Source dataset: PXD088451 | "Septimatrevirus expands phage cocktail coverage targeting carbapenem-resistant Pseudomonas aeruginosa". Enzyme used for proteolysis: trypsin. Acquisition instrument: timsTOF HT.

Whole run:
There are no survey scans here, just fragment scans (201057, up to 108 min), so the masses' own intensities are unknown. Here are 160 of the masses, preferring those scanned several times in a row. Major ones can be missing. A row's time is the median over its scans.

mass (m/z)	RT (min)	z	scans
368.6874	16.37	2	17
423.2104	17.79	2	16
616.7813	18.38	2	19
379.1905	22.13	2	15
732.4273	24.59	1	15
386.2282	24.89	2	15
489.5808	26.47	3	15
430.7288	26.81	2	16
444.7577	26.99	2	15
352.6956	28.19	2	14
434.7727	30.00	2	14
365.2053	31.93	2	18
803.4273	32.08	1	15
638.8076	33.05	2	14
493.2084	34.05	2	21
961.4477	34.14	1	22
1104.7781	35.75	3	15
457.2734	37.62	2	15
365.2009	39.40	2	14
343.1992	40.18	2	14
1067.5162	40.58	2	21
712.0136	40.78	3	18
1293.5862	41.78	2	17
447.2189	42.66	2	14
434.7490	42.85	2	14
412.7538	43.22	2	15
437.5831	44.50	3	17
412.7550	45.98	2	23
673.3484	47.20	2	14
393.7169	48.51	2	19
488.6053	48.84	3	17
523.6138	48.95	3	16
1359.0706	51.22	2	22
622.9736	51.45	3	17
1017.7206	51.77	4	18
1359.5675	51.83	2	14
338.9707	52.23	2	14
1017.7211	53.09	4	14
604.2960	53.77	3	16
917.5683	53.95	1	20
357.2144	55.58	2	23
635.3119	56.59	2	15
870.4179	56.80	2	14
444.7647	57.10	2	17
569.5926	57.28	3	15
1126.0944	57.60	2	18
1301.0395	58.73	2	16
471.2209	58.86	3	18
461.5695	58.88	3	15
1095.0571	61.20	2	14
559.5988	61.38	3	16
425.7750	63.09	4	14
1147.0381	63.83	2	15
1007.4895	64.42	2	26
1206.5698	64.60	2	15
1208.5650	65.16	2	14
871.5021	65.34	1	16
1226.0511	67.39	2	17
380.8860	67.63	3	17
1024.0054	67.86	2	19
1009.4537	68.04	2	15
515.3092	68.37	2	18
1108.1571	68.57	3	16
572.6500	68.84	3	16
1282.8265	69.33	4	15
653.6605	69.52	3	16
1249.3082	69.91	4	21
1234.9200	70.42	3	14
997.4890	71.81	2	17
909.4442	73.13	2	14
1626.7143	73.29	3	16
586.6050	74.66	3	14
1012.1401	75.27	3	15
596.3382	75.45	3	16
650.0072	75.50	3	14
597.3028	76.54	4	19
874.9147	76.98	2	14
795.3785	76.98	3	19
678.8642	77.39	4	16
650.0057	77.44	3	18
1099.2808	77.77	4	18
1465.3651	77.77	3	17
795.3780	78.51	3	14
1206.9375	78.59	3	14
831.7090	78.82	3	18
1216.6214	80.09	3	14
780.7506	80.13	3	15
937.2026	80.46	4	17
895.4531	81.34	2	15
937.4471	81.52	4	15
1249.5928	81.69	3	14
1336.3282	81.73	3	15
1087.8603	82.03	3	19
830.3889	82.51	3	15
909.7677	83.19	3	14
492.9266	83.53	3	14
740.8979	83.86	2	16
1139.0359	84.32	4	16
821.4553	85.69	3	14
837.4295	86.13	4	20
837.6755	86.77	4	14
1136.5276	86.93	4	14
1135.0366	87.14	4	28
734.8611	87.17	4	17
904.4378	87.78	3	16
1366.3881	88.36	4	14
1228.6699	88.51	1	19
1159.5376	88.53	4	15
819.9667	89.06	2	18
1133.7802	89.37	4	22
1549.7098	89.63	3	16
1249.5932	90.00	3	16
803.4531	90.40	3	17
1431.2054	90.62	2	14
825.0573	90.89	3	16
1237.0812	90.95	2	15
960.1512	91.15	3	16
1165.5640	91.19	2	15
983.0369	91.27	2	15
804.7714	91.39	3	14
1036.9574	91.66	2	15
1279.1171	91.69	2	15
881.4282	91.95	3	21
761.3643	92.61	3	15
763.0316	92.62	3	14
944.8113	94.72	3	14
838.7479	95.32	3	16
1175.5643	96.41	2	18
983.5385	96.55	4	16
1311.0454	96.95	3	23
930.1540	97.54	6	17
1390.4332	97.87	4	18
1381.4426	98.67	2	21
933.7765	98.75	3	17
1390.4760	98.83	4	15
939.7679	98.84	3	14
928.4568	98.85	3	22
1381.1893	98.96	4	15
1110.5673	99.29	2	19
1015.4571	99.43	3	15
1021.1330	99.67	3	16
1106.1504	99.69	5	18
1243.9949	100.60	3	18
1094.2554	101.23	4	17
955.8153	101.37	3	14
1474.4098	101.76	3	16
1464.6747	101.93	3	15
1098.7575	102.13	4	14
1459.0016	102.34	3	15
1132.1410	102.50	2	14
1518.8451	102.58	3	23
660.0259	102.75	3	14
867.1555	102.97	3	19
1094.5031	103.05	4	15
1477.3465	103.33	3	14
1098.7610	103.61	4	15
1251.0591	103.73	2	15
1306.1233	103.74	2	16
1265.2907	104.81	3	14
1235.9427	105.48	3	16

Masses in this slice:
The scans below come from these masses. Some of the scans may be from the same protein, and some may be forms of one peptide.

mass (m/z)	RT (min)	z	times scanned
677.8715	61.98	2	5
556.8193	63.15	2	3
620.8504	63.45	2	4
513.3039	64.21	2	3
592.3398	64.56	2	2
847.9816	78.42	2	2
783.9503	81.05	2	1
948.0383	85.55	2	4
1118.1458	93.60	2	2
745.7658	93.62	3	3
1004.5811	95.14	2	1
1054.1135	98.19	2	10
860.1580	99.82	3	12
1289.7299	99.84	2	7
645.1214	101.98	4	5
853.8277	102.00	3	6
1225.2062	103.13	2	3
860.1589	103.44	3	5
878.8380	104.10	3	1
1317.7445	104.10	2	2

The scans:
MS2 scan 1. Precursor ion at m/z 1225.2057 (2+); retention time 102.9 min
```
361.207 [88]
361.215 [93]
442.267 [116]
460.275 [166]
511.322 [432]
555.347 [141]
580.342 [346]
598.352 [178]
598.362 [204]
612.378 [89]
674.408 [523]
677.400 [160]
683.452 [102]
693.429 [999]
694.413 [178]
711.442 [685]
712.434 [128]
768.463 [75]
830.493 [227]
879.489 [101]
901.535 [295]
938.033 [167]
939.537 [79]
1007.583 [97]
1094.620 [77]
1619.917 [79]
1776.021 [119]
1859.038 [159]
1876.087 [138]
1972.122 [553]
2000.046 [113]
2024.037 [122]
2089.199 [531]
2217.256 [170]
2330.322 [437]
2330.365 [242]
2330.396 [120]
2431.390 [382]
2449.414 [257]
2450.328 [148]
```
Candidate peptides:
1. IVNAISLPAQSAGNLVAGVTIVQLT (99%)
Protein: Virion protein (A0A6M4B7P5, Pseudomonas phage Epa15)
Peak assignments: b7-H2O = 693.43 | b7 = 711.44 | b21-H2O = 1972.12 | b22 = 2089.20 | y6 = 674.41 | b5 = 511.32 | b6-H2O = 580.34 | y9 = 901.54 | parent = 2449.41 | b24 = 2330.37 | y8 = 830.49 | b6 = 598.35 | b7-NH3 = 694.41 | b23 = 2217.26 | y4 = 460.28 | b20-H2O = 1859.04 | y5-H2O = 555.35 | b19 = 1776.02 | y4-H2O = 442.27 | b10 = 1007.58 | y3 = 361.21 | b17 = 1619.92 | b11 = 1094.62

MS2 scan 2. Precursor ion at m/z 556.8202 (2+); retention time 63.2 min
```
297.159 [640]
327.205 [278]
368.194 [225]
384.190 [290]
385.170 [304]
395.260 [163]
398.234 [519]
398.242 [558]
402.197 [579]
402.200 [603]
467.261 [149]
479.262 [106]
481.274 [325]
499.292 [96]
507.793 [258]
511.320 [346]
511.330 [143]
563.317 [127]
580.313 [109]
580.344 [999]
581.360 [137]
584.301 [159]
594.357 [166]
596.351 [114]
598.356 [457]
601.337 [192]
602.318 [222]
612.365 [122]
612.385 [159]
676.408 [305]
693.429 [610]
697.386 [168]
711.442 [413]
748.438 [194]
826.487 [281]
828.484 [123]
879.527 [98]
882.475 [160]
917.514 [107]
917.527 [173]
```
Against scan 1, this peptide measures about 1336.77 Da lighter. Shared peaks include scan 1's b5, b6 and b7.
Candidate peptides:
1. IVNAISLPAQS (99%)
Protein: Virion protein (A0A6M4B7P5, Pseudomonas phage Epa15)
Peak assignments: b6-H2O = 580.34 | b7-H2O = 693.43 | y4 = 402.20 | b4 = 398.24 | b6 = 598.36 | b7 = 711.44 | b5 = 511.32 | y4-NH3 = 385.17 | y4-H2O = 384.19 | b3 = 327.21 | y6 = 602.32 | y7-H2O = 697.39 | y9-H2O = 882.48 | y6-H2O = 584.30 | b9 = 879.53

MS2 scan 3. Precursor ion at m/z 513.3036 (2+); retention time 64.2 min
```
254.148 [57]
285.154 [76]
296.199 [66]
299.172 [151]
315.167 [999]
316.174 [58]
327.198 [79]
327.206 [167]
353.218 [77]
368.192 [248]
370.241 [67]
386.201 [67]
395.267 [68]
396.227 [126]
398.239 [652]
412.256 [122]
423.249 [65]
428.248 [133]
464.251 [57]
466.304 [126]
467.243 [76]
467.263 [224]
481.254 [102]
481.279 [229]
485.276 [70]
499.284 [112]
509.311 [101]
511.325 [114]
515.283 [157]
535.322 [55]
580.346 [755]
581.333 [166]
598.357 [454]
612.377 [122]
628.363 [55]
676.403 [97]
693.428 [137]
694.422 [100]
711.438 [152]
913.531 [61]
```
Against scan 2, this peptide measures about 87.03 Da lighter. Recurring here: scan 2's b3, b4, b5, b6 and b7. Moved by the same mass: that scan's y4 to 315.17 (y3 here), y6 to 515.28 (y5 here).
Candidate peptides:
1. IVNAISLPAQ (99%)
Protein: Virion protein (A0A6M4B7P5, Pseudomonas phage Epa15)
Peak assignments: y3 = 315.17 | b6-H2O = 580.35 | b4 = 398.24 | b6 = 598.36 | b3 = 327.21 | b6-NH3 = 581.33 | y5 = 515.28 | b7 = 711.44 | int. NAI = 299.17 | b7-H2O = 693.43 | y4 = 428.25 | b5 = 511.33 | b7-NH3 = 694.42 | int. VNA = 285.15 | int. NAIS = 386.20 | y6 = 628.36

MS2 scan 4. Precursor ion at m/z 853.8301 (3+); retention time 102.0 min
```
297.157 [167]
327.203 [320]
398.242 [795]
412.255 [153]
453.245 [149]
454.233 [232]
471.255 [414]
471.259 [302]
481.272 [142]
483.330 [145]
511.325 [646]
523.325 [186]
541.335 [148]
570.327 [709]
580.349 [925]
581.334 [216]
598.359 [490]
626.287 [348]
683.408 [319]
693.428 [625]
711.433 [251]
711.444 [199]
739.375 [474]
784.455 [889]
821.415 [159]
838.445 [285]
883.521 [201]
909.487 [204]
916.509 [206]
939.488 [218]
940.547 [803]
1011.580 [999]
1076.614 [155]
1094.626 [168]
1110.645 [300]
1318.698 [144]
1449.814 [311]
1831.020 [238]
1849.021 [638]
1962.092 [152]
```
Against scan 1, this peptide measures about 110.07 Da heavier. Shared peaks include that scan's b5, b6, b7 and b11. Shifted by that mass: scan 1's y8 to 940.55 (y9 here).
Candidate peptides:
1. IVNAISLPAQSAGNLVAGVTIVQLT[-18.0106]Q (85%)
Protein: Virion protein (A0A6M4B7P5, Pseudomonas phage Epa15)
Peak assignments: y10 = 1011.58 | b6-H2O = 580.35 | y7 = 784.46 | y9 = 940.55 | b4 = 398.24 | y5 = 570.33 | b5 = 511.33 | y19 = 1849.02 | b7-H2O = 693.43 | b6 = 598.36 | y4 = 471.26 | b3 = 327.20 | y6 = 683.41 | b15 = 1449.81 | y11 = 1110.65 | y19-H2O = 1831.02 | y4-NH3 = 454.23 | b6-NH3 = 581.33 | y8 = 883.52 | b7 = 711.44 | b11 = 1094.63 | int. PAQ = 297.16 | b11-H2O = 1076.61 | y20 = 1962.09 | y4-H2O = 453.25 | a5 = 483.33 | b14-H2O = 1318.70

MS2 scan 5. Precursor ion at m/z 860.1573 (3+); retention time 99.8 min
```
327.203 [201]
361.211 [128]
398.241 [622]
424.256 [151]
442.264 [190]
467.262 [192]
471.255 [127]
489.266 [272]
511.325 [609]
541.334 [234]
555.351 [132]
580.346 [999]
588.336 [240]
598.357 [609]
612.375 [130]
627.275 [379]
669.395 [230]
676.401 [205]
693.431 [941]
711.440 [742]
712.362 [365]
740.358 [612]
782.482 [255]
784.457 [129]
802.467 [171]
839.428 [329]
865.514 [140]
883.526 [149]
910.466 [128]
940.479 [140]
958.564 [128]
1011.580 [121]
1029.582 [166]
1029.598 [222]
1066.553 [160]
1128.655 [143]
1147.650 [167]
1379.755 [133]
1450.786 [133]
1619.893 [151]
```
Against scan 4, this peptide measures about 18.98 Da heavier. The peaks in common include that scan's b3, b4, b5, b6 and b7.
Candidate peptides:
1. IVNAISLPAQSAGN[+0.9840]LVAGVTIVQLTQ (80%)
2. IVNAISLPAQSAGNLVAGVTIVQLTQ via the M+1 peak (5%)
Protein: Virion protein (A0A6M4B7P5, Pseudomonas phage Epa15)
Peak assignments, assuming the first: b6-H2O = 580.35 | b7-H2O = 693.43 | b7 = 711.44 | b4 = 398.24 | b5 = 511.33 | b6 = 598.36 | y4 = 489.27 | y5 = 588.34 | y10 = 1029.60 | b3 = 327.20 | int. TIVQ = 442.26 | y7 = 802.47 | b12-H2O = 1147.65 | y8-H2O = 883.53 | y11 = 1128.66 | b15 = 1450.79 | y7-H2O = 784.46 | y9 = 958.56 | y3 = 361.21 | y4-H2O = 471.26 | y10-H2O = 1011.58

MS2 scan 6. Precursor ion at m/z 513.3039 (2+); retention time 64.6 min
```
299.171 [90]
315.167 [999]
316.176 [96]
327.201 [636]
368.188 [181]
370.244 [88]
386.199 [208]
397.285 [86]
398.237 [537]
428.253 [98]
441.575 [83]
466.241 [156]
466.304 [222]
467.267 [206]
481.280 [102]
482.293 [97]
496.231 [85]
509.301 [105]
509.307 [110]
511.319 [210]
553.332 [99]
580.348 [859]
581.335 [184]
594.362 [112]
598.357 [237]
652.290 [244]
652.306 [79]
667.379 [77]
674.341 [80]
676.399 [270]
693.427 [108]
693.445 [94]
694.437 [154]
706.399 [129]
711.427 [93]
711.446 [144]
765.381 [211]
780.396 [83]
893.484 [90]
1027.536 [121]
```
Same precursor as scan 3 and at about the same time. Recurring here: that scan's b3, b4, b5, b6, b7, y3 and y4.
Candidate peptides:
1. IVNAISLPAQ (99%)
Protein: Virion protein (A0A6M4B7P5, Pseudomonas phage Epa15)
Peak assignments: y3 = 315.17 | b6-H2O = 580.35 | b3 = 327.20 | b4 = 398.24 | b6 = 598.36 | b5 = 511.32 | b6-NH3 = 581.34 | b7 = 711.45 | b7-H2O = 693.43 | y4 = 428.25 | int. NAI = 299.17 | a4 = 370.24

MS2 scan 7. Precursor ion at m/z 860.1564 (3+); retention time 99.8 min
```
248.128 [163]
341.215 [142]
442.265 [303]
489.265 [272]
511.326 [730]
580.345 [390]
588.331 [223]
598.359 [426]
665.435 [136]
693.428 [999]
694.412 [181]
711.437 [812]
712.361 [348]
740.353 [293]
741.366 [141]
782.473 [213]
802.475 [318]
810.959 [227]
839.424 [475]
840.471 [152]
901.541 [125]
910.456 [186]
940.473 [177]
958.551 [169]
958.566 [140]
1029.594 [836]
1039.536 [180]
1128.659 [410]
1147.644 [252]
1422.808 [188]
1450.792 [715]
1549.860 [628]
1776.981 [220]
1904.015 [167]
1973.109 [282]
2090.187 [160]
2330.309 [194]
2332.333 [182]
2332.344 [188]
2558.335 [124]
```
Compared with scan 4, the neutral mass is about 18.98 Da heavier. Recurring here: that scan's b5, b6 and b7.
Candidate peptides:
1. IVNAISLPAQSAGN[+0.9840]LVAGVTIVQLTQ (75%)
Protein: Virion protein (A0A6M4B7P5, Pseudomonas phage Epa15), if the peptide is right
Peak assignments: b7-H2O = 693.43 | y10 = 1029.59 | b7 = 711.44 | b5 = 511.33 | b15 = 1450.79 | b16 = 1549.86 | b6 = 598.36 | y11 = 1128.66 | b6-H2O = 580.35 | y7 = 802.48 | int. TIVQ = 442.27 | b21-H2O = 1973.11 | y4 = 489.27 | b12-H2O = 1147.64 | y5 = 588.33 | b19 = 1776.98 | b7-NH3 = 694.41 | y9 = 958.55 | y2 = 248.13 | b22 = 2090.19 | int. IVQ = 341.22 | y8 = 901.54

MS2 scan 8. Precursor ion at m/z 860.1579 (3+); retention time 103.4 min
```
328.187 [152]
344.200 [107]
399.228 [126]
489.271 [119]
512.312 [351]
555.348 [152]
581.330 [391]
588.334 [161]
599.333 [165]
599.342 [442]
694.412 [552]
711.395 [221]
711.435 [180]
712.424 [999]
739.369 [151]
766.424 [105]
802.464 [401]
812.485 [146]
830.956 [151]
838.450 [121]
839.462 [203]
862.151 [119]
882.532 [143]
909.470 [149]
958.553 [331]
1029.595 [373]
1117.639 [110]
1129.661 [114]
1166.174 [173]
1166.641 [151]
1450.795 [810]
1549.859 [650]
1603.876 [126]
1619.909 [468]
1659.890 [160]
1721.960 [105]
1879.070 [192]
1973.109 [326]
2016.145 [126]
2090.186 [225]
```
Candidate peptides:
1. IVN[+0.9840]AISLPAQSAGNLVAGVTIVQLTQ (85%)
Protein: Virion protein (A0A6M4B7P5, Pseudomonas phage Epa15)
Peak assignments: b7 = 712.42 | b15 = 1450.80 | b16 = 1549.86 | b7-H2O = 694.41 | b6 = 599.34 | y7 = 802.46 | b6-H2O = 581.33 | y10 = 1029.60 | b5 = 512.31 | y9 = 958.55 | b21-H2O = 1973.11 | b22 = 2090.19 | y5 = 588.33 | b18-H2O = 1659.89 | b3 = 328.19 | b12 = 1166.64 | b4 = 399.23 | b17-NH3 = 1603.88 | y4 = 489.27

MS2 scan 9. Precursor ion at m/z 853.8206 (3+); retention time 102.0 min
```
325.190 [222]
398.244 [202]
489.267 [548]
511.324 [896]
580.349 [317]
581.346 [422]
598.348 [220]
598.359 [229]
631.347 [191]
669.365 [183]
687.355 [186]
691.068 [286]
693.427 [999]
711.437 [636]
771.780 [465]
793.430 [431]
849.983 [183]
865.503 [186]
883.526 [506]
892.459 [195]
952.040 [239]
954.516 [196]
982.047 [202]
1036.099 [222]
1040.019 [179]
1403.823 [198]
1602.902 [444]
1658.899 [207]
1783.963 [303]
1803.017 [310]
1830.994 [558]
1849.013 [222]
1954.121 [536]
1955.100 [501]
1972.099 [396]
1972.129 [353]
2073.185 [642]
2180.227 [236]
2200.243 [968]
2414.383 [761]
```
Candidate peptides:
1. IVNAISLPAQSAGNLVAGVT[-18.0106]IVQLTQ (30%)
Protein: Virion protein (A0A6M4B7P5, Pseudomonas phage Epa15), if the peptide is right
Peak assignments: b7-H2O = 693.43 | b5 = 511.32 | b7 = 711.44 | y19-H2O = 1830.99 | y4 = 489.27 | b21-H2O = 1954.12 | y8 = 883.53 | b21-NH3 = 1955.10 | b17-NH3 = 1602.90 | b21 = 1972.13 | b6-H2O = 580.35 | b6 = 598.36 | y19 = 1849.01 | b18-H2O = 1658.90 | b4 = 398.24 | y8-H2O = 865.50

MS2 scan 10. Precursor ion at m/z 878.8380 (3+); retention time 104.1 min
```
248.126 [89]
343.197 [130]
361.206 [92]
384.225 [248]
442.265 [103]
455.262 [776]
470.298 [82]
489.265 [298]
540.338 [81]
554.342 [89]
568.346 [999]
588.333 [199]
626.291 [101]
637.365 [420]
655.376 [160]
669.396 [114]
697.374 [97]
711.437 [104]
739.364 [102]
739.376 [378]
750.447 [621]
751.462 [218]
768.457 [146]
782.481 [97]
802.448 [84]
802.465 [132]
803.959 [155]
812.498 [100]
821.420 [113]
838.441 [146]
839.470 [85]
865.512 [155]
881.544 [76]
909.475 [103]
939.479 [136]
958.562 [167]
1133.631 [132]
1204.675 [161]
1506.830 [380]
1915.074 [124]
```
Compared with scan 8, this peptide measures about 56.04 Da heavier. The peaks in common include scan 8's y4, y5, y7 and y9. Moved by the same mass: scan 8's b3 to 384.23, b4 to 455.26, b5 to 568.35, b6 to 655.38, b7 to 768.46.
Candidate peptides:
1. [+57.0215]-IVNAISLPAQSAGNLVAGVTIVQLTQ (75%)
Protein: Virion protein (A0A6M4B7P5, Pseudomonas phage Epa15), if the peptide is right
Peak assignments: b5 = 568.35 | b4 = 455.26 | b7-H2O = 750.45 | b6-H2O = 637.37 | b15 = 1506.83 | y4 = 489.27 | b3 = 384.23 | y5 = 588.33 | y9 = 958.56 | b12-H2O = 1204.68 | b6 = 655.38 | b8 = 865.51 | b7 = 768.46 | y7 = 802.47 | b11-H2O = 1133.63 | y3-H2O = 343.20 | int. TIVQ = 442.27 | y3 = 361.21 | y2 = 248.13

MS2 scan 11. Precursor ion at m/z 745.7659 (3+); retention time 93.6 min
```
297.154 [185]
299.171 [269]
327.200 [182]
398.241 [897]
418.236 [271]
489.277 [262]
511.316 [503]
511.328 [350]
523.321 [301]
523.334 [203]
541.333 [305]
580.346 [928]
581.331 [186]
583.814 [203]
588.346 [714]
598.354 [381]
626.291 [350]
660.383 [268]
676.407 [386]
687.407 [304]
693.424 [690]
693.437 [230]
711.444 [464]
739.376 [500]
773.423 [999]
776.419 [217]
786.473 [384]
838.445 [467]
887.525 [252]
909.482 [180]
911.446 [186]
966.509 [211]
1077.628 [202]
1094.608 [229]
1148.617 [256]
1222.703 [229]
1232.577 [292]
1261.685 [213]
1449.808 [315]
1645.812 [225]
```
Against scan 1, the neutral mass is about 214.12 Da lighter. Shared peaks include that scan's b5, b6, b7 and b11. Moved by the same mass: that scan's y9 to 687.41 (y7 here).
Candidate peptides:
1. IVNAISLPAQSAGNLVAGVTIVQ (90%)
Protein: Virion protein (A0A6M4B7P5, Pseudomonas phage Epa15)
Peak assignments: b6-H2O = 580.35 | b4 = 398.24 | b7-H2O = 693.42 | b7 = 711.44 | y8 = 786.47 | b6 = 598.35 | b5 = 511.33 | b15 = 1449.81 | y5-H2O = 541.33 | y7 = 687.41 | int. NAI = 299.17 | b12-NH3 = 1148.62 | b11 = 1094.61 | b13 = 1222.70 | b6-NH3 = 581.33 | int. PAQ = 297.15 | b3 = 327.20

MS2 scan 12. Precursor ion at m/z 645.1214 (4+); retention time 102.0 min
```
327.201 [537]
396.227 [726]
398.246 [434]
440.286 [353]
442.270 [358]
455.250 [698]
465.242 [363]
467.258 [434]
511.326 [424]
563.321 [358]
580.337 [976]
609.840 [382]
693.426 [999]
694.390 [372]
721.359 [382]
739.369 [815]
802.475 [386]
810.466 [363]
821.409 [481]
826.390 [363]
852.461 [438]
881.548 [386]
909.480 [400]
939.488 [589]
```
Against scan 8, the neutral mass is about 1.00 Da lighter. Shared peaks include that scan's y7. Moved by the same mass: that scan's b3 to 327.20, b5 to 511.33.
Candidate peptides:
1. IVNAISLPAQSAGNLVAGVTIVQLTQ (60%)
Protein: Virion protein (A0A6M4B7P5, Pseudomonas phage Epa15), if the peptide is right
Peak assignments: b7-H2O = 693.43 | b6-H2O = 580.34 | b3 = 327.20 | b4 = 398.25 | b5 = 511.33 | y7 = 802.48

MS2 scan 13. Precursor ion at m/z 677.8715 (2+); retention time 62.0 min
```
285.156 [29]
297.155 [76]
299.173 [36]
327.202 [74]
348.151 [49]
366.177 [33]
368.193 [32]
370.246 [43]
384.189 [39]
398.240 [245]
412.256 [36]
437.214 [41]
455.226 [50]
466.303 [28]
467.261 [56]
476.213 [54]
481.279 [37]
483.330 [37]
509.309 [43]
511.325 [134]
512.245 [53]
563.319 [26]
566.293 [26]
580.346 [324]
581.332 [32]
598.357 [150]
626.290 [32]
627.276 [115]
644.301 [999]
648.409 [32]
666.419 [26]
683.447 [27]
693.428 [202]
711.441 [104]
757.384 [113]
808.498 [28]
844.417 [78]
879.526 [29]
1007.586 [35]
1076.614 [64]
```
Compared with scan 2, this peptide measures about 242.10 Da heavier. Recurring here: scan 2's b3, b4, b5, b6, b7 and b9. Shifted by that mass: scan 2's y4 to 644.30 (y7 here), y6 to 844.42 (y9 here).
Candidate peptides:
1. IVNAISLPAQSAGN (99%)
Protein: Virion protein (A0A6M4B7P5, Pseudomonas phage Epa15)
Peak assignments: y7 = 644.30 | b6-H2O = 580.35 | b4 = 398.24 | b7-H2O = 693.43 | b6 = 598.36 | b5 = 511.33 | y7-NH3 = 627.28 | y8 = 757.38 | b7 = 711.44 | y9 = 844.42 | int. PAQ = 297.16 | b3 = 327.20 | b11-H2O = 1076.61 | y5 = 476.21 | int. PAQSAG = 512.25 | int. PAQSA = 455.23 | y4 = 348.15 | a4 = 370.25 | int. PAQS = 384.19 | a5 = 483.33 | int. NAI = 299.17 | b10 = 1007.59 | b6-NH3 = 581.33 | y7-H2O = 626.29 | b9 = 879.53 | int. VNA = 285.16 | b8 = 808.50 | a7 = 683.45

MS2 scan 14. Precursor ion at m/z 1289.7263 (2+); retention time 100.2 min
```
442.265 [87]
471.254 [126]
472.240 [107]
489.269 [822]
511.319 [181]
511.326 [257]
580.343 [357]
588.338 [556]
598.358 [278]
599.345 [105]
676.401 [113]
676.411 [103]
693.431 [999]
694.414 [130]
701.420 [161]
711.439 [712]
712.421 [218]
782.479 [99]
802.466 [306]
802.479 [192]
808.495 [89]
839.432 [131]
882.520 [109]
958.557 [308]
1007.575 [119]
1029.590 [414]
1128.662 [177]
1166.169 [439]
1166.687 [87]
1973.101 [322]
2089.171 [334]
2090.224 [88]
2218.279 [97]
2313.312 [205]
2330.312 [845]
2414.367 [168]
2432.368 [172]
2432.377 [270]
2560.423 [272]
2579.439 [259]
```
Same neutral mass as scan 8, in a different charge state, but 3 min earlier. A modification may sit on another residue here, which would move the fragments between the two sites. The peaks in common include scan 8's y4, y5, y7, y9 and y10.
Candidate peptides:
1. IVNAISLPAQSAGN[+0.9840]LVAGVTIVQLTQ (85%)
Protein: Virion protein (A0A6M4B7P5, Pseudomonas phage Epa15)
Peak assignments: b7-H2O = 693.43 | y4 = 489.27 | b7 = 711.44 | y5 = 588.34 | y10 = 1029.59 | b6-H2O = 580.34 | b21-H2O = 1973.10 | y9 = 958.56 | y7 = 802.47 | b6 = 598.36 | b25 = 2432.38 | b5 = 511.33 | b24-H2O = 2313.31 | y11 = 1128.66 | b25-H2O = 2414.37 | y6 = 701.42 | b7-NH3 = 694.41 | y4-H2O = 471.25 | b10 = 1007.58 | y4-NH3 = 472.24 | b23 = 2218.28 | b8 = 808.50 | int. TIVQ = 442.27

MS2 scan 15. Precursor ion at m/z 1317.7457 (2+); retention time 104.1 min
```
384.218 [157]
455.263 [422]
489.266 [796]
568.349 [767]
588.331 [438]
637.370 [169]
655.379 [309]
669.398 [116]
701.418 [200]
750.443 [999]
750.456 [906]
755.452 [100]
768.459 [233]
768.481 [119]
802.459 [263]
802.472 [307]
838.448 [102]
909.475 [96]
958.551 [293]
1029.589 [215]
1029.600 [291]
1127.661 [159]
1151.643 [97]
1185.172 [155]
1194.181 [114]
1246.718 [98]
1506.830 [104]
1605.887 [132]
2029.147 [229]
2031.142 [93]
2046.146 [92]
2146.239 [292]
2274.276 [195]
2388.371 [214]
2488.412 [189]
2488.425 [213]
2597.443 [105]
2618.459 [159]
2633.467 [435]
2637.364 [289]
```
Against scan 8, the neutral mass is about 56.02 Da heavier. Recurring here: that scan's y4, y5, y7, y9 and y10. Moved by the same mass: scan 8's b3 to 384.22, b4 to 455.26, b5 to 568.35, b6 to 655.38, b7 to 768.46.
Candidate peptides:
1. [+57.0215]-IVNAISLPAQSAGNLVAGVTIVQLTQ (75%)
Protein: Virion protein (A0A6M4B7P5, Pseudomonas phage Epa15), if the peptide is right
Peak assignments: b7-H2O = 750.46 | y4 = 489.27 | b5 = 568.35 | y5 = 588.33 | b4 = 455.26 | b6 = 655.38 | y7 = 802.47 | y9 = 958.55 | b22 = 2146.24 | b7 = 768.46 | b21-H2O = 2029.15 | y10 = 1029.59 | y6 = 701.42 | b23 = 2274.28 | b25 = 2488.41 | b6-H2O = 637.37 | b3 = 384.22 | b16 = 1605.89 | b15 = 1506.83 | b11 = 1151.64

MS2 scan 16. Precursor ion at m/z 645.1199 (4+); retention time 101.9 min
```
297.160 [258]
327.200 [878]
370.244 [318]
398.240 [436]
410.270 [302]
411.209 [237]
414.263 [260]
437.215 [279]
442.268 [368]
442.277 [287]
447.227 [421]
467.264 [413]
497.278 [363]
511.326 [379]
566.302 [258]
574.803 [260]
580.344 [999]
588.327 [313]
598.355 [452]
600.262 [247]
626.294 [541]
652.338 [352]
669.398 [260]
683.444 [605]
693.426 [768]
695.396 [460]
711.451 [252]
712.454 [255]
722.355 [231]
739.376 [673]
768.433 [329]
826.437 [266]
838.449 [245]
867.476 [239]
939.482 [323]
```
Against scan 14, the neutral mass is about 0.99 Da lighter. The peaks in common include that scan's b5, b6, b7 and y5.
Candidate peptides:
1. IVNAISLPAQSAGNLVAGVTIVQLTQ (60%)
Protein: Virion protein (A0A6M4B7P5, Pseudomonas phage Epa15), if the peptide is right
Peak assignments: b6-H2O = 580.34 | b3 = 327.20 | b7-H2O = 693.43 | a7 = 683.44 | b6 = 598.36 | b4 = 398.24 | b5 = 511.33 | int. TIVQ = 442.27 | a4 = 370.24 | y5 = 588.33 | b7 = 711.45

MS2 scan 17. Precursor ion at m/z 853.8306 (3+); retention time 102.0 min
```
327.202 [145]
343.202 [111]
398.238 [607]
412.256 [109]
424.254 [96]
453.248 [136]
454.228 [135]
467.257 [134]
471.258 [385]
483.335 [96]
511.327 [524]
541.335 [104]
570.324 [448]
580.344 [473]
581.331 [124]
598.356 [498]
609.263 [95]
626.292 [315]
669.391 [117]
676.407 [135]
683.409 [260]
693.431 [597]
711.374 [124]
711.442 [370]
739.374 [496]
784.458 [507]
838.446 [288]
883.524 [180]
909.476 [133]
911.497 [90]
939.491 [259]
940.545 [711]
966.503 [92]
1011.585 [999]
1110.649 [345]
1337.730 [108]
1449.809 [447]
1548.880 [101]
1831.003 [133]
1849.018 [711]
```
The same precursor as scan 4 and at about the same time. Recurring here: scan 4's y5, y6, y7, y8, y9, y10, y11 and y19.
Candidate peptides:
1. IVNAISLPAQSAGNLVAGVTIVQLT[-18.0106]Q (85%)
Protein: Virion protein (A0A6M4B7P5, Pseudomonas phage Epa15)
Peak assignments: y10 = 1011.59 | y19 = 1849.02 | y9 = 940.55 | b4 = 398.24 | b7-H2O = 693.43 | b5 = 511.33 | y7 = 784.46 | b6 = 598.36 | b6-H2O = 580.34 | y5 = 570.32 | b15 = 1449.81 | y4 = 471.26 | b7 = 711.44 | y11 = 1110.65 | y6 = 683.41 | y8 = 883.52 | b3 = 327.20 | y4-H2O = 453.25 | y4-NH3 = 454.23 | y19-H2O = 1831.00 | b6-NH3 = 581.33 | y3 = 343.20 | b16 = 1548.88 | int. VQLT[-18.0106] = 424.25

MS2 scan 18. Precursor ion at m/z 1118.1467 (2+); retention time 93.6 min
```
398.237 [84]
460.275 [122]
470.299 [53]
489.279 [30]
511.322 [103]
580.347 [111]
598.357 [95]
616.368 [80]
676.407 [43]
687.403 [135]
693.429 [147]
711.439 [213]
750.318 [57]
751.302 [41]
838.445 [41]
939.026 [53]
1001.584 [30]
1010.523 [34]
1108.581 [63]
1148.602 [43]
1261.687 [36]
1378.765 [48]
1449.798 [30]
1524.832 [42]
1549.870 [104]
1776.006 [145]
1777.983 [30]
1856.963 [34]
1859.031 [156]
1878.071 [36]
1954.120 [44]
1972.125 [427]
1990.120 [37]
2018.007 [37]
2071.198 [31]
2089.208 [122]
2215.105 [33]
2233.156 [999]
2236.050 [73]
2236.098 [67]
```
The same neutral mass as scan 11, in a different charge state and at about the same time. Shared peaks include that scan's b4, b5, b6, b7, b15 and y7.
Candidate peptides:
1. IVNAISLPAQSAGNLVAGVTIVQ (90%)
Protein: Virion protein (A0A6M4B7P5, Pseudomonas phage Epa15)
Peak assignments: b21-H2O = 1972.13 | b7 = 711.44 | b20-H2O = 1859.03 | b7-H2O = 693.43 | b19 = 1776.01 | y7 = 687.40 | y4 = 460.28 | b22 = 2089.21 | b6-H2O = 580.35 | b5 = 511.32 | b6 = 598.36 | b4 = 398.24 | y6 = 616.37 | y16 = 1524.83 | b21 = 1990.12 | b22-H2O = 2071.20 | b15 = 1449.80

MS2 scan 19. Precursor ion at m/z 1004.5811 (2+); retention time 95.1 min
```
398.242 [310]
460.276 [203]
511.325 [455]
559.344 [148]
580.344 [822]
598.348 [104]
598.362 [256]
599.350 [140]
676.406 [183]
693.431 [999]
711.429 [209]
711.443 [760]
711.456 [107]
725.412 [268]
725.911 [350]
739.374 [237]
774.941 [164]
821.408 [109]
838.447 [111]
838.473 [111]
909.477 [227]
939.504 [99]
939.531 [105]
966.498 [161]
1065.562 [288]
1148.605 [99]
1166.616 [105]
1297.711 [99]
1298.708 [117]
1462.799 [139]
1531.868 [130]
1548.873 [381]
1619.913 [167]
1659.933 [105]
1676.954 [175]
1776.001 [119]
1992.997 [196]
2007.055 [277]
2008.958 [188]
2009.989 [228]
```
Against scan 11, the neutral mass is about 227.13 Da lighter. Shared peaks include scan 11's b4, b5, b6 and b7. Moved by the same mass: scan 11's y7 to 460.28 (y5 here), y8 to 559.34 (y6 here).
Candidate peptides:
1. IVNAISLPAQSAGNLVAGVTI (90%)
Protein: Virion protein (A0A6M4B7P5, Pseudomonas phage Epa15)
Peak assignments: b7-H2O = 693.43 | b6-H2O = 580.34 | b7 = 711.44 | b5 = 511.33 | b16 = 1548.87 | b4 = 398.24 | b6 = 598.36 | y5 = 460.28 | b17 = 1619.91 | y6 = 559.34 | b19 = 1776.00 | y14 13C = 1298.71 | y14 = 1297.71

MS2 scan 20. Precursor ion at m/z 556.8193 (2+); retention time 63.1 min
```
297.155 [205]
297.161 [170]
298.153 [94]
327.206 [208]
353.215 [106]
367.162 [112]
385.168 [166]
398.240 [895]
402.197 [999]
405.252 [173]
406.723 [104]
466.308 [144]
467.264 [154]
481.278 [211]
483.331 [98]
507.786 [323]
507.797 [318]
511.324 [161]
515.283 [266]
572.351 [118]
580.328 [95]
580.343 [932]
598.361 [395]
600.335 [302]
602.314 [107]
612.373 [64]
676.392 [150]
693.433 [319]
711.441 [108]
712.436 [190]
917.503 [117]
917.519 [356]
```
Same precursor as scan 2 and at about the same time. The peaks in common include scan 2's b3, b4, b5, b6, b7, y4 and y6.
Candidate peptides:
1. IVNAISLPAQS (99%)
Protein: Virion protein (A0A6M4B7P5, Pseudomonas phage Epa15)
Peak assignments: y4 = 402.20 | b6-H2O = 580.34 | b4 = 398.24 | b6 = 598.36 | b7-H2O = 693.43 | y5 = 515.28 | b3 = 327.21 | int. PAQ = 297.16 | y4-NH3 = 385.17 | b5 = 511.32 | b7 = 711.44 | y6 = 602.31 | a5 = 483.33

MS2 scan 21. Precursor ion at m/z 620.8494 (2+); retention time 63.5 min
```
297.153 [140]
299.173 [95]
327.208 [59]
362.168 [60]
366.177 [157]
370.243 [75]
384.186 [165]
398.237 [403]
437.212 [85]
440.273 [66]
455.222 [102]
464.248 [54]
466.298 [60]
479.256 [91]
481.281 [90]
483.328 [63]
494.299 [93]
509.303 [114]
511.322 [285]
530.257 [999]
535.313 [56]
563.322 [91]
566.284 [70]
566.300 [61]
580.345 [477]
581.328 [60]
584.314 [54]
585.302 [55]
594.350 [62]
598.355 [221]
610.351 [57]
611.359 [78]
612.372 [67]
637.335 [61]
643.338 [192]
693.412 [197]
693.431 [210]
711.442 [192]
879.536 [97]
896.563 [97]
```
Compared with scan 13, the neutral mass is about 114.04 Da lighter. Recurring here: that scan's b3, b4, b5, b6, b7 and b9. Shifted by that mass: scan 13's y5 to 362.17 (y4 here), y7 to 530.26 (y6 here), y8 to 643.34 (y7 here).
Candidate peptides:
1. IVNAISLPAQSAG (99%)
Protein: Virion protein (A0A6M4B7P5, Pseudomonas phage Epa15)
Peak assignments: y6 = 530.26 | b6-H2O = 580.35 | b4 = 398.24 | b5 = 511.32 | b6 = 598.36 | b7-H2O = 693.43 | y7 = 643.34 | b7 = 711.44 | int. PAQS = 384.19 | int. PAQ = 297.15 | int. PAQSA = 455.22 | b9 = 879.54 | int. NAI = 299.17 | b5-NH3 = 494.30 | a4 = 370.24 | a5 = 483.33 | y4 = 362.17 | b6-NH3 = 581.33 | b3 = 327.21

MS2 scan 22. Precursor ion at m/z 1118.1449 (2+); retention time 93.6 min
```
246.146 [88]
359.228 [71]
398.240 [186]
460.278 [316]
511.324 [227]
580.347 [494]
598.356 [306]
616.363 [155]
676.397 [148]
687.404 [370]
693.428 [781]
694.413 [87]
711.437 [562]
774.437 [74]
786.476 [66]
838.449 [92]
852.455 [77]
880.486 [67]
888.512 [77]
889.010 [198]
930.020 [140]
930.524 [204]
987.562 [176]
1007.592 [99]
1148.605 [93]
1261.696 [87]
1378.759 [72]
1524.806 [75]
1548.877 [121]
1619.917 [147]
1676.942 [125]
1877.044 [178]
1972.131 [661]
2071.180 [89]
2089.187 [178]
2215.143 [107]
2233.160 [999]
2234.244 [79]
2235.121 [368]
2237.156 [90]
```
The same neutral mass as scan 11, at another charge and at about the same time. Recurring here: that scan's b4, b5, b6, b7, y7 and y8.
Candidate peptides:
1. IVNAISLPAQSAGNLVAGVTIVQ (99%)
Protein: Virion protein (A0A6M4B7P5, Pseudomonas phage Epa15)
Peak assignments: b7-H2O = 693.43 | b21-H2O = 1972.13 | b7 = 711.44 | b6-H2O = 580.35 | y7 = 687.40 | y4 = 460.28 | b6 = 598.36 | b5 = 511.32 | b4 = 398.24 | b20 = 1877.04 | b22 = 2089.19 | y6 = 616.36 | b17 = 1619.92 | b18 = 1676.94 | b16 = 1548.88 | b10 = 1007.59 | b22-H2O = 2071.18 | y2 = 246.15 | b7-NH3 = 694.41 | y3 = 359.23 | y8 = 786.48

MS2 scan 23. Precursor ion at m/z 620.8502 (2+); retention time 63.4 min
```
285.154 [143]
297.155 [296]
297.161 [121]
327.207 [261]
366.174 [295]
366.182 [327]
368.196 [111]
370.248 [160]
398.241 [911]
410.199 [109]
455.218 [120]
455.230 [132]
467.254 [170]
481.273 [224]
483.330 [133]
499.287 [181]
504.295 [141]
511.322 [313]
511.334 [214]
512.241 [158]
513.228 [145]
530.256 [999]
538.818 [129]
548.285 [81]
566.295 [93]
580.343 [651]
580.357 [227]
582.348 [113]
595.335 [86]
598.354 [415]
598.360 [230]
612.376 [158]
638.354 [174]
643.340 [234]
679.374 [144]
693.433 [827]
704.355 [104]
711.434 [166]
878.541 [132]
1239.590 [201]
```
The same precursor as scan 21 and at about the same time. Shared peaks include scan 21's b3, b4, b5, b6, b7, y6 and y7.
Candidate peptides:
1. IVNAISLPAQSAG (90%)
Protein: Virion protein (A0A6M4B7P5, Pseudomonas phage Epa15)
Peak assignments: y6 = 530.26 | b4 = 398.24 | b7-H2O = 693.43 | b6-H2O = 580.34 | b6 = 598.35 | b5 = 511.32 | int. PAQ = 297.16 | b3 = 327.21 | y7 = 643.34 | b7 = 711.43 | y6-H2O = 512.24 | y6-NH3 = 513.23 | int. VNA = 285.15 | a5 = 483.33

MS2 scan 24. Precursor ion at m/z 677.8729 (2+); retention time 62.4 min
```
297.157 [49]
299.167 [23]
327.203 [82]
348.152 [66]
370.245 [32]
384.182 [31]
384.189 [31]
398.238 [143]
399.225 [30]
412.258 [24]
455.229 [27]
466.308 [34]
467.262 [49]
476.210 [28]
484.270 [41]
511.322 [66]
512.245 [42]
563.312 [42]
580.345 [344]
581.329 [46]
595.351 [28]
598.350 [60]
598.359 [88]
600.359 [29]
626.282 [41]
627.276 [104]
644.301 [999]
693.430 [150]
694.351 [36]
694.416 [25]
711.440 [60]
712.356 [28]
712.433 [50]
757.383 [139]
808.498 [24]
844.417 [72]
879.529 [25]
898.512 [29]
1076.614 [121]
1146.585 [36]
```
The same precursor as scan 13 and at about the same time. Recurring here: that scan's b7, b8, b9, y4, y5, y7, y8 and y9.
Candidate peptides:
1. IVNAISLPAQSAGN (99%)
Protein: Virion protein (A0A6M4B7P5, Pseudomonas phage Epa15)
Peak assignments: y7 = 644.30 | b6-H2O = 580.35 | b7-H2O = 693.43 | b4 = 398.24 | y8 = 757.38 | b11-H2O = 1076.61 | y7-NH3 = 627.28 | b6 = 598.36 | b3 = 327.20 | y9 = 844.42 | y4 = 348.15 | b5 = 511.32 | b7 = 711.44 | int. PAQ = 297.16 | b6-NH3 = 581.33 | int. PAQSAG = 512.25 | a4 = 370.25 | int. PAQS = 384.19 | y5 = 476.21 | b9 = 879.53 | b7-NH3 = 694.42 | b8 = 808.50

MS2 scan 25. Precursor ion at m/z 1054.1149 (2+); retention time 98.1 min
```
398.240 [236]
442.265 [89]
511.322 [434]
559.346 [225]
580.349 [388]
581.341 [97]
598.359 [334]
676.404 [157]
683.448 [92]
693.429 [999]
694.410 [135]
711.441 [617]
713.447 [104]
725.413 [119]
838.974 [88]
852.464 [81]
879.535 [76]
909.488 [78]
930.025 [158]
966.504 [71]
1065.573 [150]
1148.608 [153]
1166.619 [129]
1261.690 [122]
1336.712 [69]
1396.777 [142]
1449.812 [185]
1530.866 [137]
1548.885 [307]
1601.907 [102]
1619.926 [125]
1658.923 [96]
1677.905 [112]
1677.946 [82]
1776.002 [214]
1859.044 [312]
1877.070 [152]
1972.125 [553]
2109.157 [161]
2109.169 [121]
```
Against scan 19, this peptide measures about 99.07 Da heavier. The peaks in common include that scan's b4, b5, b6, b7, b16, b17 and b19. Shifted by that mass: scan 19's y5 to 559.35 (y6 here), y14 to 1396.78 (y15 here).
Candidate peptides:
1. IVNAISLPAQSAGNLVAGVTIV (99%)
Protein: Virion protein (A0A6M4B7P5, Pseudomonas phage Epa15)
Peak assignments: b7-H2O = 693.43 | b7 = 711.44 | b21-H2O = 1972.13 | b5 = 511.32 | b6-H2O = 580.35 | b6 = 598.36 | b20-H2O = 1859.04 | b16 = 1548.89 | b4 = 398.24 | y6 = 559.35 | b19 = 1776.00 | b15 = 1449.81 | b20 = 1877.07 | y15 = 1396.78 | b16-H2O = 1530.87 | b7-NH3 = 694.41 | b17 = 1619.93 | b17-H2O = 1601.91 | b18-H2O = 1658.92 | a7 = 683.45 | b9 = 879.54 | b14 = 1336.71

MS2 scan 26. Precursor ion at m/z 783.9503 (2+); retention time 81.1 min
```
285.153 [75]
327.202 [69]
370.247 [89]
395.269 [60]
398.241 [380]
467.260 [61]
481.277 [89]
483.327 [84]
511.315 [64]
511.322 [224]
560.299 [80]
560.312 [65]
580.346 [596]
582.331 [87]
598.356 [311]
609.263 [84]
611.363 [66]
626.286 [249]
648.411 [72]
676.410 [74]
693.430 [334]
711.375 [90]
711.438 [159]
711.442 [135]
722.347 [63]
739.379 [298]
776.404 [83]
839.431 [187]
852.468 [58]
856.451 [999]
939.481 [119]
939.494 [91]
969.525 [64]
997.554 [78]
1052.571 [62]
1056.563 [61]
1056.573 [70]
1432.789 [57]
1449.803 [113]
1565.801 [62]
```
Relative to scan 24, this peptide measures about 212.15 Da heavier. Recurring here: that scan's b3, b4, b5, b6 and b7. Shifted by that mass: scan 24's y4 to 560.30 (y6 here), y7 to 856.45 (y9 here), y8 to 969.53 (y10 here), y9 to 1056.57 (y11 here).
Candidate peptides:
1. IVNAISLPAQSAGNLV (90%)
Protein: Virion protein (A0A6M4B7P5, Pseudomonas phage Epa15)
Peak assignments: y9 = 856.45 | b6-H2O = 580.35 | b4 = 398.24 | b7-H2O = 693.43 | b6 = 598.36 | b5 = 511.32 | y9-NH3 = 839.43 | b7 = 711.44 | b15 = 1449.80 | a4 = 370.25 | a5 = 483.33 | y6 = 560.30 | int. VNA = 285.15 | y11 = 1056.57 | b3 = 327.20 | y10 = 969.53 | b15-NH3 = 1432.79

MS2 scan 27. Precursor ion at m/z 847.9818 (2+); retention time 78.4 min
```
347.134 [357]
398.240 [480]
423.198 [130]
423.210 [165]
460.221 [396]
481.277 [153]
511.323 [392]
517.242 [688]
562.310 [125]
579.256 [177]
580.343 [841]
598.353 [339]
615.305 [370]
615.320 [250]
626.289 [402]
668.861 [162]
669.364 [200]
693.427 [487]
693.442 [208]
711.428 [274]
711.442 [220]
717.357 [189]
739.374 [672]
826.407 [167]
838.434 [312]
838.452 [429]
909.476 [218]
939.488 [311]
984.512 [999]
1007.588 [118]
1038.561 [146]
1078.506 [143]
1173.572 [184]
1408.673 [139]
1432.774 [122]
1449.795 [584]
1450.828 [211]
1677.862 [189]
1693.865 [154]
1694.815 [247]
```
Against scan 26, the neutral mass is about 128.06 Da heavier. The peaks in common include scan 26's b4, b5, b6, b7 and b15. Moved by the same mass: scan 26's y9 to 984.51 (y11 here).
Candidate peptides:
1. IVNAISLPAQSAGNLVAG (90%)
Protein: Virion protein (A0A6M4B7P5, Pseudomonas phage Epa15)
Peak assignments: y11 = 984.51 | b6-H2O = 580.34 | b15 = 1449.80 | b7-H2O = 693.43 | b4 = 398.24 | b5 = 511.32 | b6 = 598.35 | b7 = 711.44 | b15-NH3 = 1432.77 | b10 = 1007.59

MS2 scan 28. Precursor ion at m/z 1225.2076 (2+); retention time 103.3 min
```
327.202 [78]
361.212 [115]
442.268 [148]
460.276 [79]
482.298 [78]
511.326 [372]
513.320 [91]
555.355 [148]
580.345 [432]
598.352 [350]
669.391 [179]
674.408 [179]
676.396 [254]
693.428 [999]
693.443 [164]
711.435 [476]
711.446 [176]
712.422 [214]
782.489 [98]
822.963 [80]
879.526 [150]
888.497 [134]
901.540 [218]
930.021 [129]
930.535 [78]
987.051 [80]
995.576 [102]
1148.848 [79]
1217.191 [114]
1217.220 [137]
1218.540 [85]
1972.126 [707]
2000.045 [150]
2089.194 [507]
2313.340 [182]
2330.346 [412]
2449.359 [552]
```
The same precursor as scan 1 and at about the same time. Shared peaks include scan 1's b6, b7, b22, b24, y3, y4, y6 and y9.
Candidate peptides:
1. IVNAISLPAQSAGNLVAGVTIVQLT (90%)
Protein: Virion protein (A0A6M4B7P5, Pseudomonas phage Epa15)
Peak assignments: b7-H2O = 693.43 | b21-H2O = 1972.13 | b22 = 2089.19 | b7 = 711.44 | b6-H2O = 580.35 | b24 = 2330.35 | b5 = 511.33 | b6 = 598.35 | y9 = 901.54 | b24-NH3 = 2313.34 | y6 = 674.41 | b9 = 879.53 | y4-H2O = 442.27 | y5-H2O = 555.36 | y3 = 361.21 | y4 = 460.28 | b3 = 327.20

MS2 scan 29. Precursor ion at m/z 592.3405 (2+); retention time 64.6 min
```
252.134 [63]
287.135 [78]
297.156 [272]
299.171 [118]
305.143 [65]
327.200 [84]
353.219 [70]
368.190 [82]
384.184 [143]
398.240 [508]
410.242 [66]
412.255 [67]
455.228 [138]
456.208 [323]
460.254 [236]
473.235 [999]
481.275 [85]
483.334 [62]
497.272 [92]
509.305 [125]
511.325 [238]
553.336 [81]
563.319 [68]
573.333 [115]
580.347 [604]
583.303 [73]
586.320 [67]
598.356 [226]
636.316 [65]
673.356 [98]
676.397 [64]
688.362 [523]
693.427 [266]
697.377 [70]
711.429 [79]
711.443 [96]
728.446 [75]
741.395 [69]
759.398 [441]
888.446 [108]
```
Relative to scan 21, the neutral mass is about 57.02 Da lighter. Recurring here: that scan's b3, b4, b5, b6 and b7. Shifted by that mass: scan 21's y4 to 305.14 (y3 here), y6 to 473.24 (y5 here), y7 to 586.32 (y6 here).
Candidate peptides:
1. IVNAISLPAQSA (99%)
Protein: Virion protein (A0A6M4B7P5, Pseudomonas phage Epa15)
Peak assignments: y5 = 473.24 | b6-H2O = 580.35 | b4 = 398.24 | y5-NH3 = 456.21 | int. PAQ = 297.16 | b7-H2O = 693.43 | b5 = 511.33 | b6 = 598.36 | y5-H2O = 455.23 | int. NAI = 299.17 | y7 = 673.36 | b7 = 711.44 | b3 = 327.20 | y3-H2O = 287.14 | y6 = 586.32 | int. LPAQ = 410.24 | y3 = 305.14

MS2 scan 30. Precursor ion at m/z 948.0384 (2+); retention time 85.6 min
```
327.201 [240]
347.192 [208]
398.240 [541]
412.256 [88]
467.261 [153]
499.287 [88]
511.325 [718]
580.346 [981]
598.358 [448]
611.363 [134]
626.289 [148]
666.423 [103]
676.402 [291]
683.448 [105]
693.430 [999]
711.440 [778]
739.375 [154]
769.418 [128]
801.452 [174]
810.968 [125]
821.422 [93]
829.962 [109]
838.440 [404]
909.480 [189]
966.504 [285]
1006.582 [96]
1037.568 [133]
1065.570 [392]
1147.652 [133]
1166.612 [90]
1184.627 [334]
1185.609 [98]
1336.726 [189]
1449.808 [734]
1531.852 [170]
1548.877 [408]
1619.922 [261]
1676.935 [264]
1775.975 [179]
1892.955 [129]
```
Relative to scan 19, this peptide measures about 113.09 Da lighter. Recurring here: that scan's b4, b5, b6, b7, b16 and b17. Shifted by that mass: that scan's y5 to 347.19 (y4 here), y14 to 1184.63 (y13 here).
Candidate peptides:
1. IVNAISLPAQSAGNLVAGVT (99%)
Protein: Virion protein (A0A6M4B7P5, Pseudomonas phage Epa15)
Peak assignments: b7-H2O = 693.43 | b6-H2O = 580.35 | b7 = 711.44 | b15 = 1449.81 | b5 = 511.33 | b4 = 398.24 | b6 = 598.36 | b16 = 1548.88 | y13 = 1184.63 | b18 = 1676.94 | b17 = 1619.92 | b3 = 327.20 | y4 = 347.19 | b14 = 1336.73 | y9 = 801.45 | b16-NH3 = 1531.85 | b12-H2O = 1147.65 | a7 = 683.45 | y13-H2O = 1166.61

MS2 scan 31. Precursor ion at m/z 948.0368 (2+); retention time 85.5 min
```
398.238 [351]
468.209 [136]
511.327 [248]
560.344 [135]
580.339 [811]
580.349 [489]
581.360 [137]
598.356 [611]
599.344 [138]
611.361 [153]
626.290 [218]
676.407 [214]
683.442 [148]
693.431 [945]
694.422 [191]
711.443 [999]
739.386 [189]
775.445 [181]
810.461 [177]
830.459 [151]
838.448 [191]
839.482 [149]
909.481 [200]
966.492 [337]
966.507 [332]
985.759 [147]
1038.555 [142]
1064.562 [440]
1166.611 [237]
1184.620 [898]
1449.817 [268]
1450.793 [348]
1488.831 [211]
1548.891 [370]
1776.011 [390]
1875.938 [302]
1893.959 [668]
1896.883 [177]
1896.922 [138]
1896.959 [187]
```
Same precursor as scan 30 and at about the same time. The peaks in common include scan 30's b4, b5, b6, b7, b15, b16 and y13.
Candidate peptides:
1. IVNAISLPAQSAGNLVAGVT (90%)
Protein: Virion protein (A0A6M4B7P5, Pseudomonas phage Epa15)
Peak assignments: b7 = 711.44 | b7-H2O = 693.43 | y13 = 1184.62 | b6 = 598.36 | b6-H2O = 580.35 | b19 = 1776.01 | b16 = 1548.89 | b4 = 398.24 | b15 = 1449.82 | b5 = 511.33 | y13-H2O = 1166.61 | b7-NH3 = 694.42

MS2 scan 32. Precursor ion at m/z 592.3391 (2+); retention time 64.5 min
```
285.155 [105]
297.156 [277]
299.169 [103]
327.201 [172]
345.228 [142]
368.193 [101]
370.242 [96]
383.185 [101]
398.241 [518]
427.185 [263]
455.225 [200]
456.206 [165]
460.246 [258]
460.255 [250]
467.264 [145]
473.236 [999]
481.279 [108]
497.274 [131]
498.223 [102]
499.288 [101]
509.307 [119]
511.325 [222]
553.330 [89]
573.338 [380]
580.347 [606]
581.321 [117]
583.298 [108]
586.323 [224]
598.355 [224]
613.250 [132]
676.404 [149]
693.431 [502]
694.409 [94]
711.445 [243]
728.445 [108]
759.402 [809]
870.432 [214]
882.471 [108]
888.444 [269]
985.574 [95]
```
Same precursor as scan 29 and at about the same time. Shared peaks include that scan's b3, b4, b5, b6, b7, y5 and y6.
Candidate peptides:
1. IVNAISLPAQSA (90%)
Protein: Virion protein (A0A6M4B7P5, Pseudomonas phage Epa15)
Peak assignments: y5 = 473.24 | b6-H2O = 580.35 | b4 = 398.24 | b7-H2O = 693.43 | int. PAQ = 297.16 | b7 = 711.45 | y6 = 586.32 | b6 = 598.36 | b5 = 511.33 | y5-H2O = 455.23 | b3 = 327.20 | y5-NH3 = 456.21 | b6-NH3 = 581.32 | int. VNA = 285.16 | int. NAI = 299.17 | b7-NH3 = 694.41

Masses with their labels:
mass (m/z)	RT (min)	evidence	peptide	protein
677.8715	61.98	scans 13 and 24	IVNAISLPAQSAGN	Virion protein (A0A6M4B7P5)
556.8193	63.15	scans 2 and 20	IVNAISLPAQS	Virion protein (A0A6M4B7P5)
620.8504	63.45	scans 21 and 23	IVNAISLPAQSAG	Virion protein (A0A6M4B7P5)
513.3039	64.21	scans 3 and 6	IVNAISLPAQ	Virion protein (A0A6M4B7P5)
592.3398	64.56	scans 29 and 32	IVNAISLPAQSA	Virion protein (A0A6M4B7P5)
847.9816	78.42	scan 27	IVNAISLPAQSAGNLVAG	Virion protein (A0A6M4B7P5)
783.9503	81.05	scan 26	IVNAISLPAQSAGNLV	Virion protein (A0A6M4B7P5)
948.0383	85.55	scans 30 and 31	IVNAISLPAQSAGNLVAGVT	Virion protein (A0A6M4B7P5)
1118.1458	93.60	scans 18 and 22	IVNAISLPAQSAGNLVAGVTIVQ	Virion protein (A0A6M4B7P5)
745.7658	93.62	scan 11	IVNAISLPAQSAGNLVAGVTIVQ	Virion protein (A0A6M4B7P5)
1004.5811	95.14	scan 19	IVNAISLPAQSAGNLVAGVTI	Virion protein (A0A6M4B7P5)
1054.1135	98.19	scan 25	IVNAISLPAQSAGNLVAGVTIV	Virion protein (A0A6M4B7P5)
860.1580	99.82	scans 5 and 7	IVNAISLPAQSAGN[+0.9840]LVAGVTIVQLTQ (modification uncertain)	Virion protein (A0A6M4B7P5)
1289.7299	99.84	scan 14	IVNAISLPAQSAGN[+0.9840]LVAGVTIVQLTQ	Virion protein (A0A6M4B7P5)
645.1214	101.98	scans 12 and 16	IVNAISLPAQSAGNLVAGVTIVQLTQ (uncertain)	Virion protein (A0A6M4B7P5), if the peptide is right
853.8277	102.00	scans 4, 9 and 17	IVNAISLPAQSAGNLVAGVTIVQLT[-18.0106]Q	Virion protein (A0A6M4B7P5)
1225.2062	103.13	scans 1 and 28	IVNAISLPAQSAGNLVAGVTIVQLT	Virion protein (A0A6M4B7P5)
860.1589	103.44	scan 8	IVN[+0.9840]AISLPAQSAGNLVAGVTIVQLTQ	Virion protein (A0A6M4B7P5)
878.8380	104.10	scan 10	[+57.0215]-IVNAISLPAQSAGNLVAGVTIVQLTQ (uncertain)	Virion protein (A0A6M4B7P5), if the peptide is right
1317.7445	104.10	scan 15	[+57.0215]-IVNAISLPAQSAGNLVAGVTIVQLTQ (uncertain)	Virion protein (A0A6M4B7P5), if the peptide is right

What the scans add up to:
- Scans 1, 2, 3, 4, 5, 6, 8, 11, 13, 14, 17, 18, 19, 20, 21, 22, 23, 24, 25, 26, 27, 28, 29, 30, 31 and 32: 13 peptides of Virion protein (A0A6M4B7P5, Pseudomonas phage Epa15). These scans cover residues 186-211 of its 211 residues. Scans 7, 9, 10, 12, 15 and 16 may belong here too.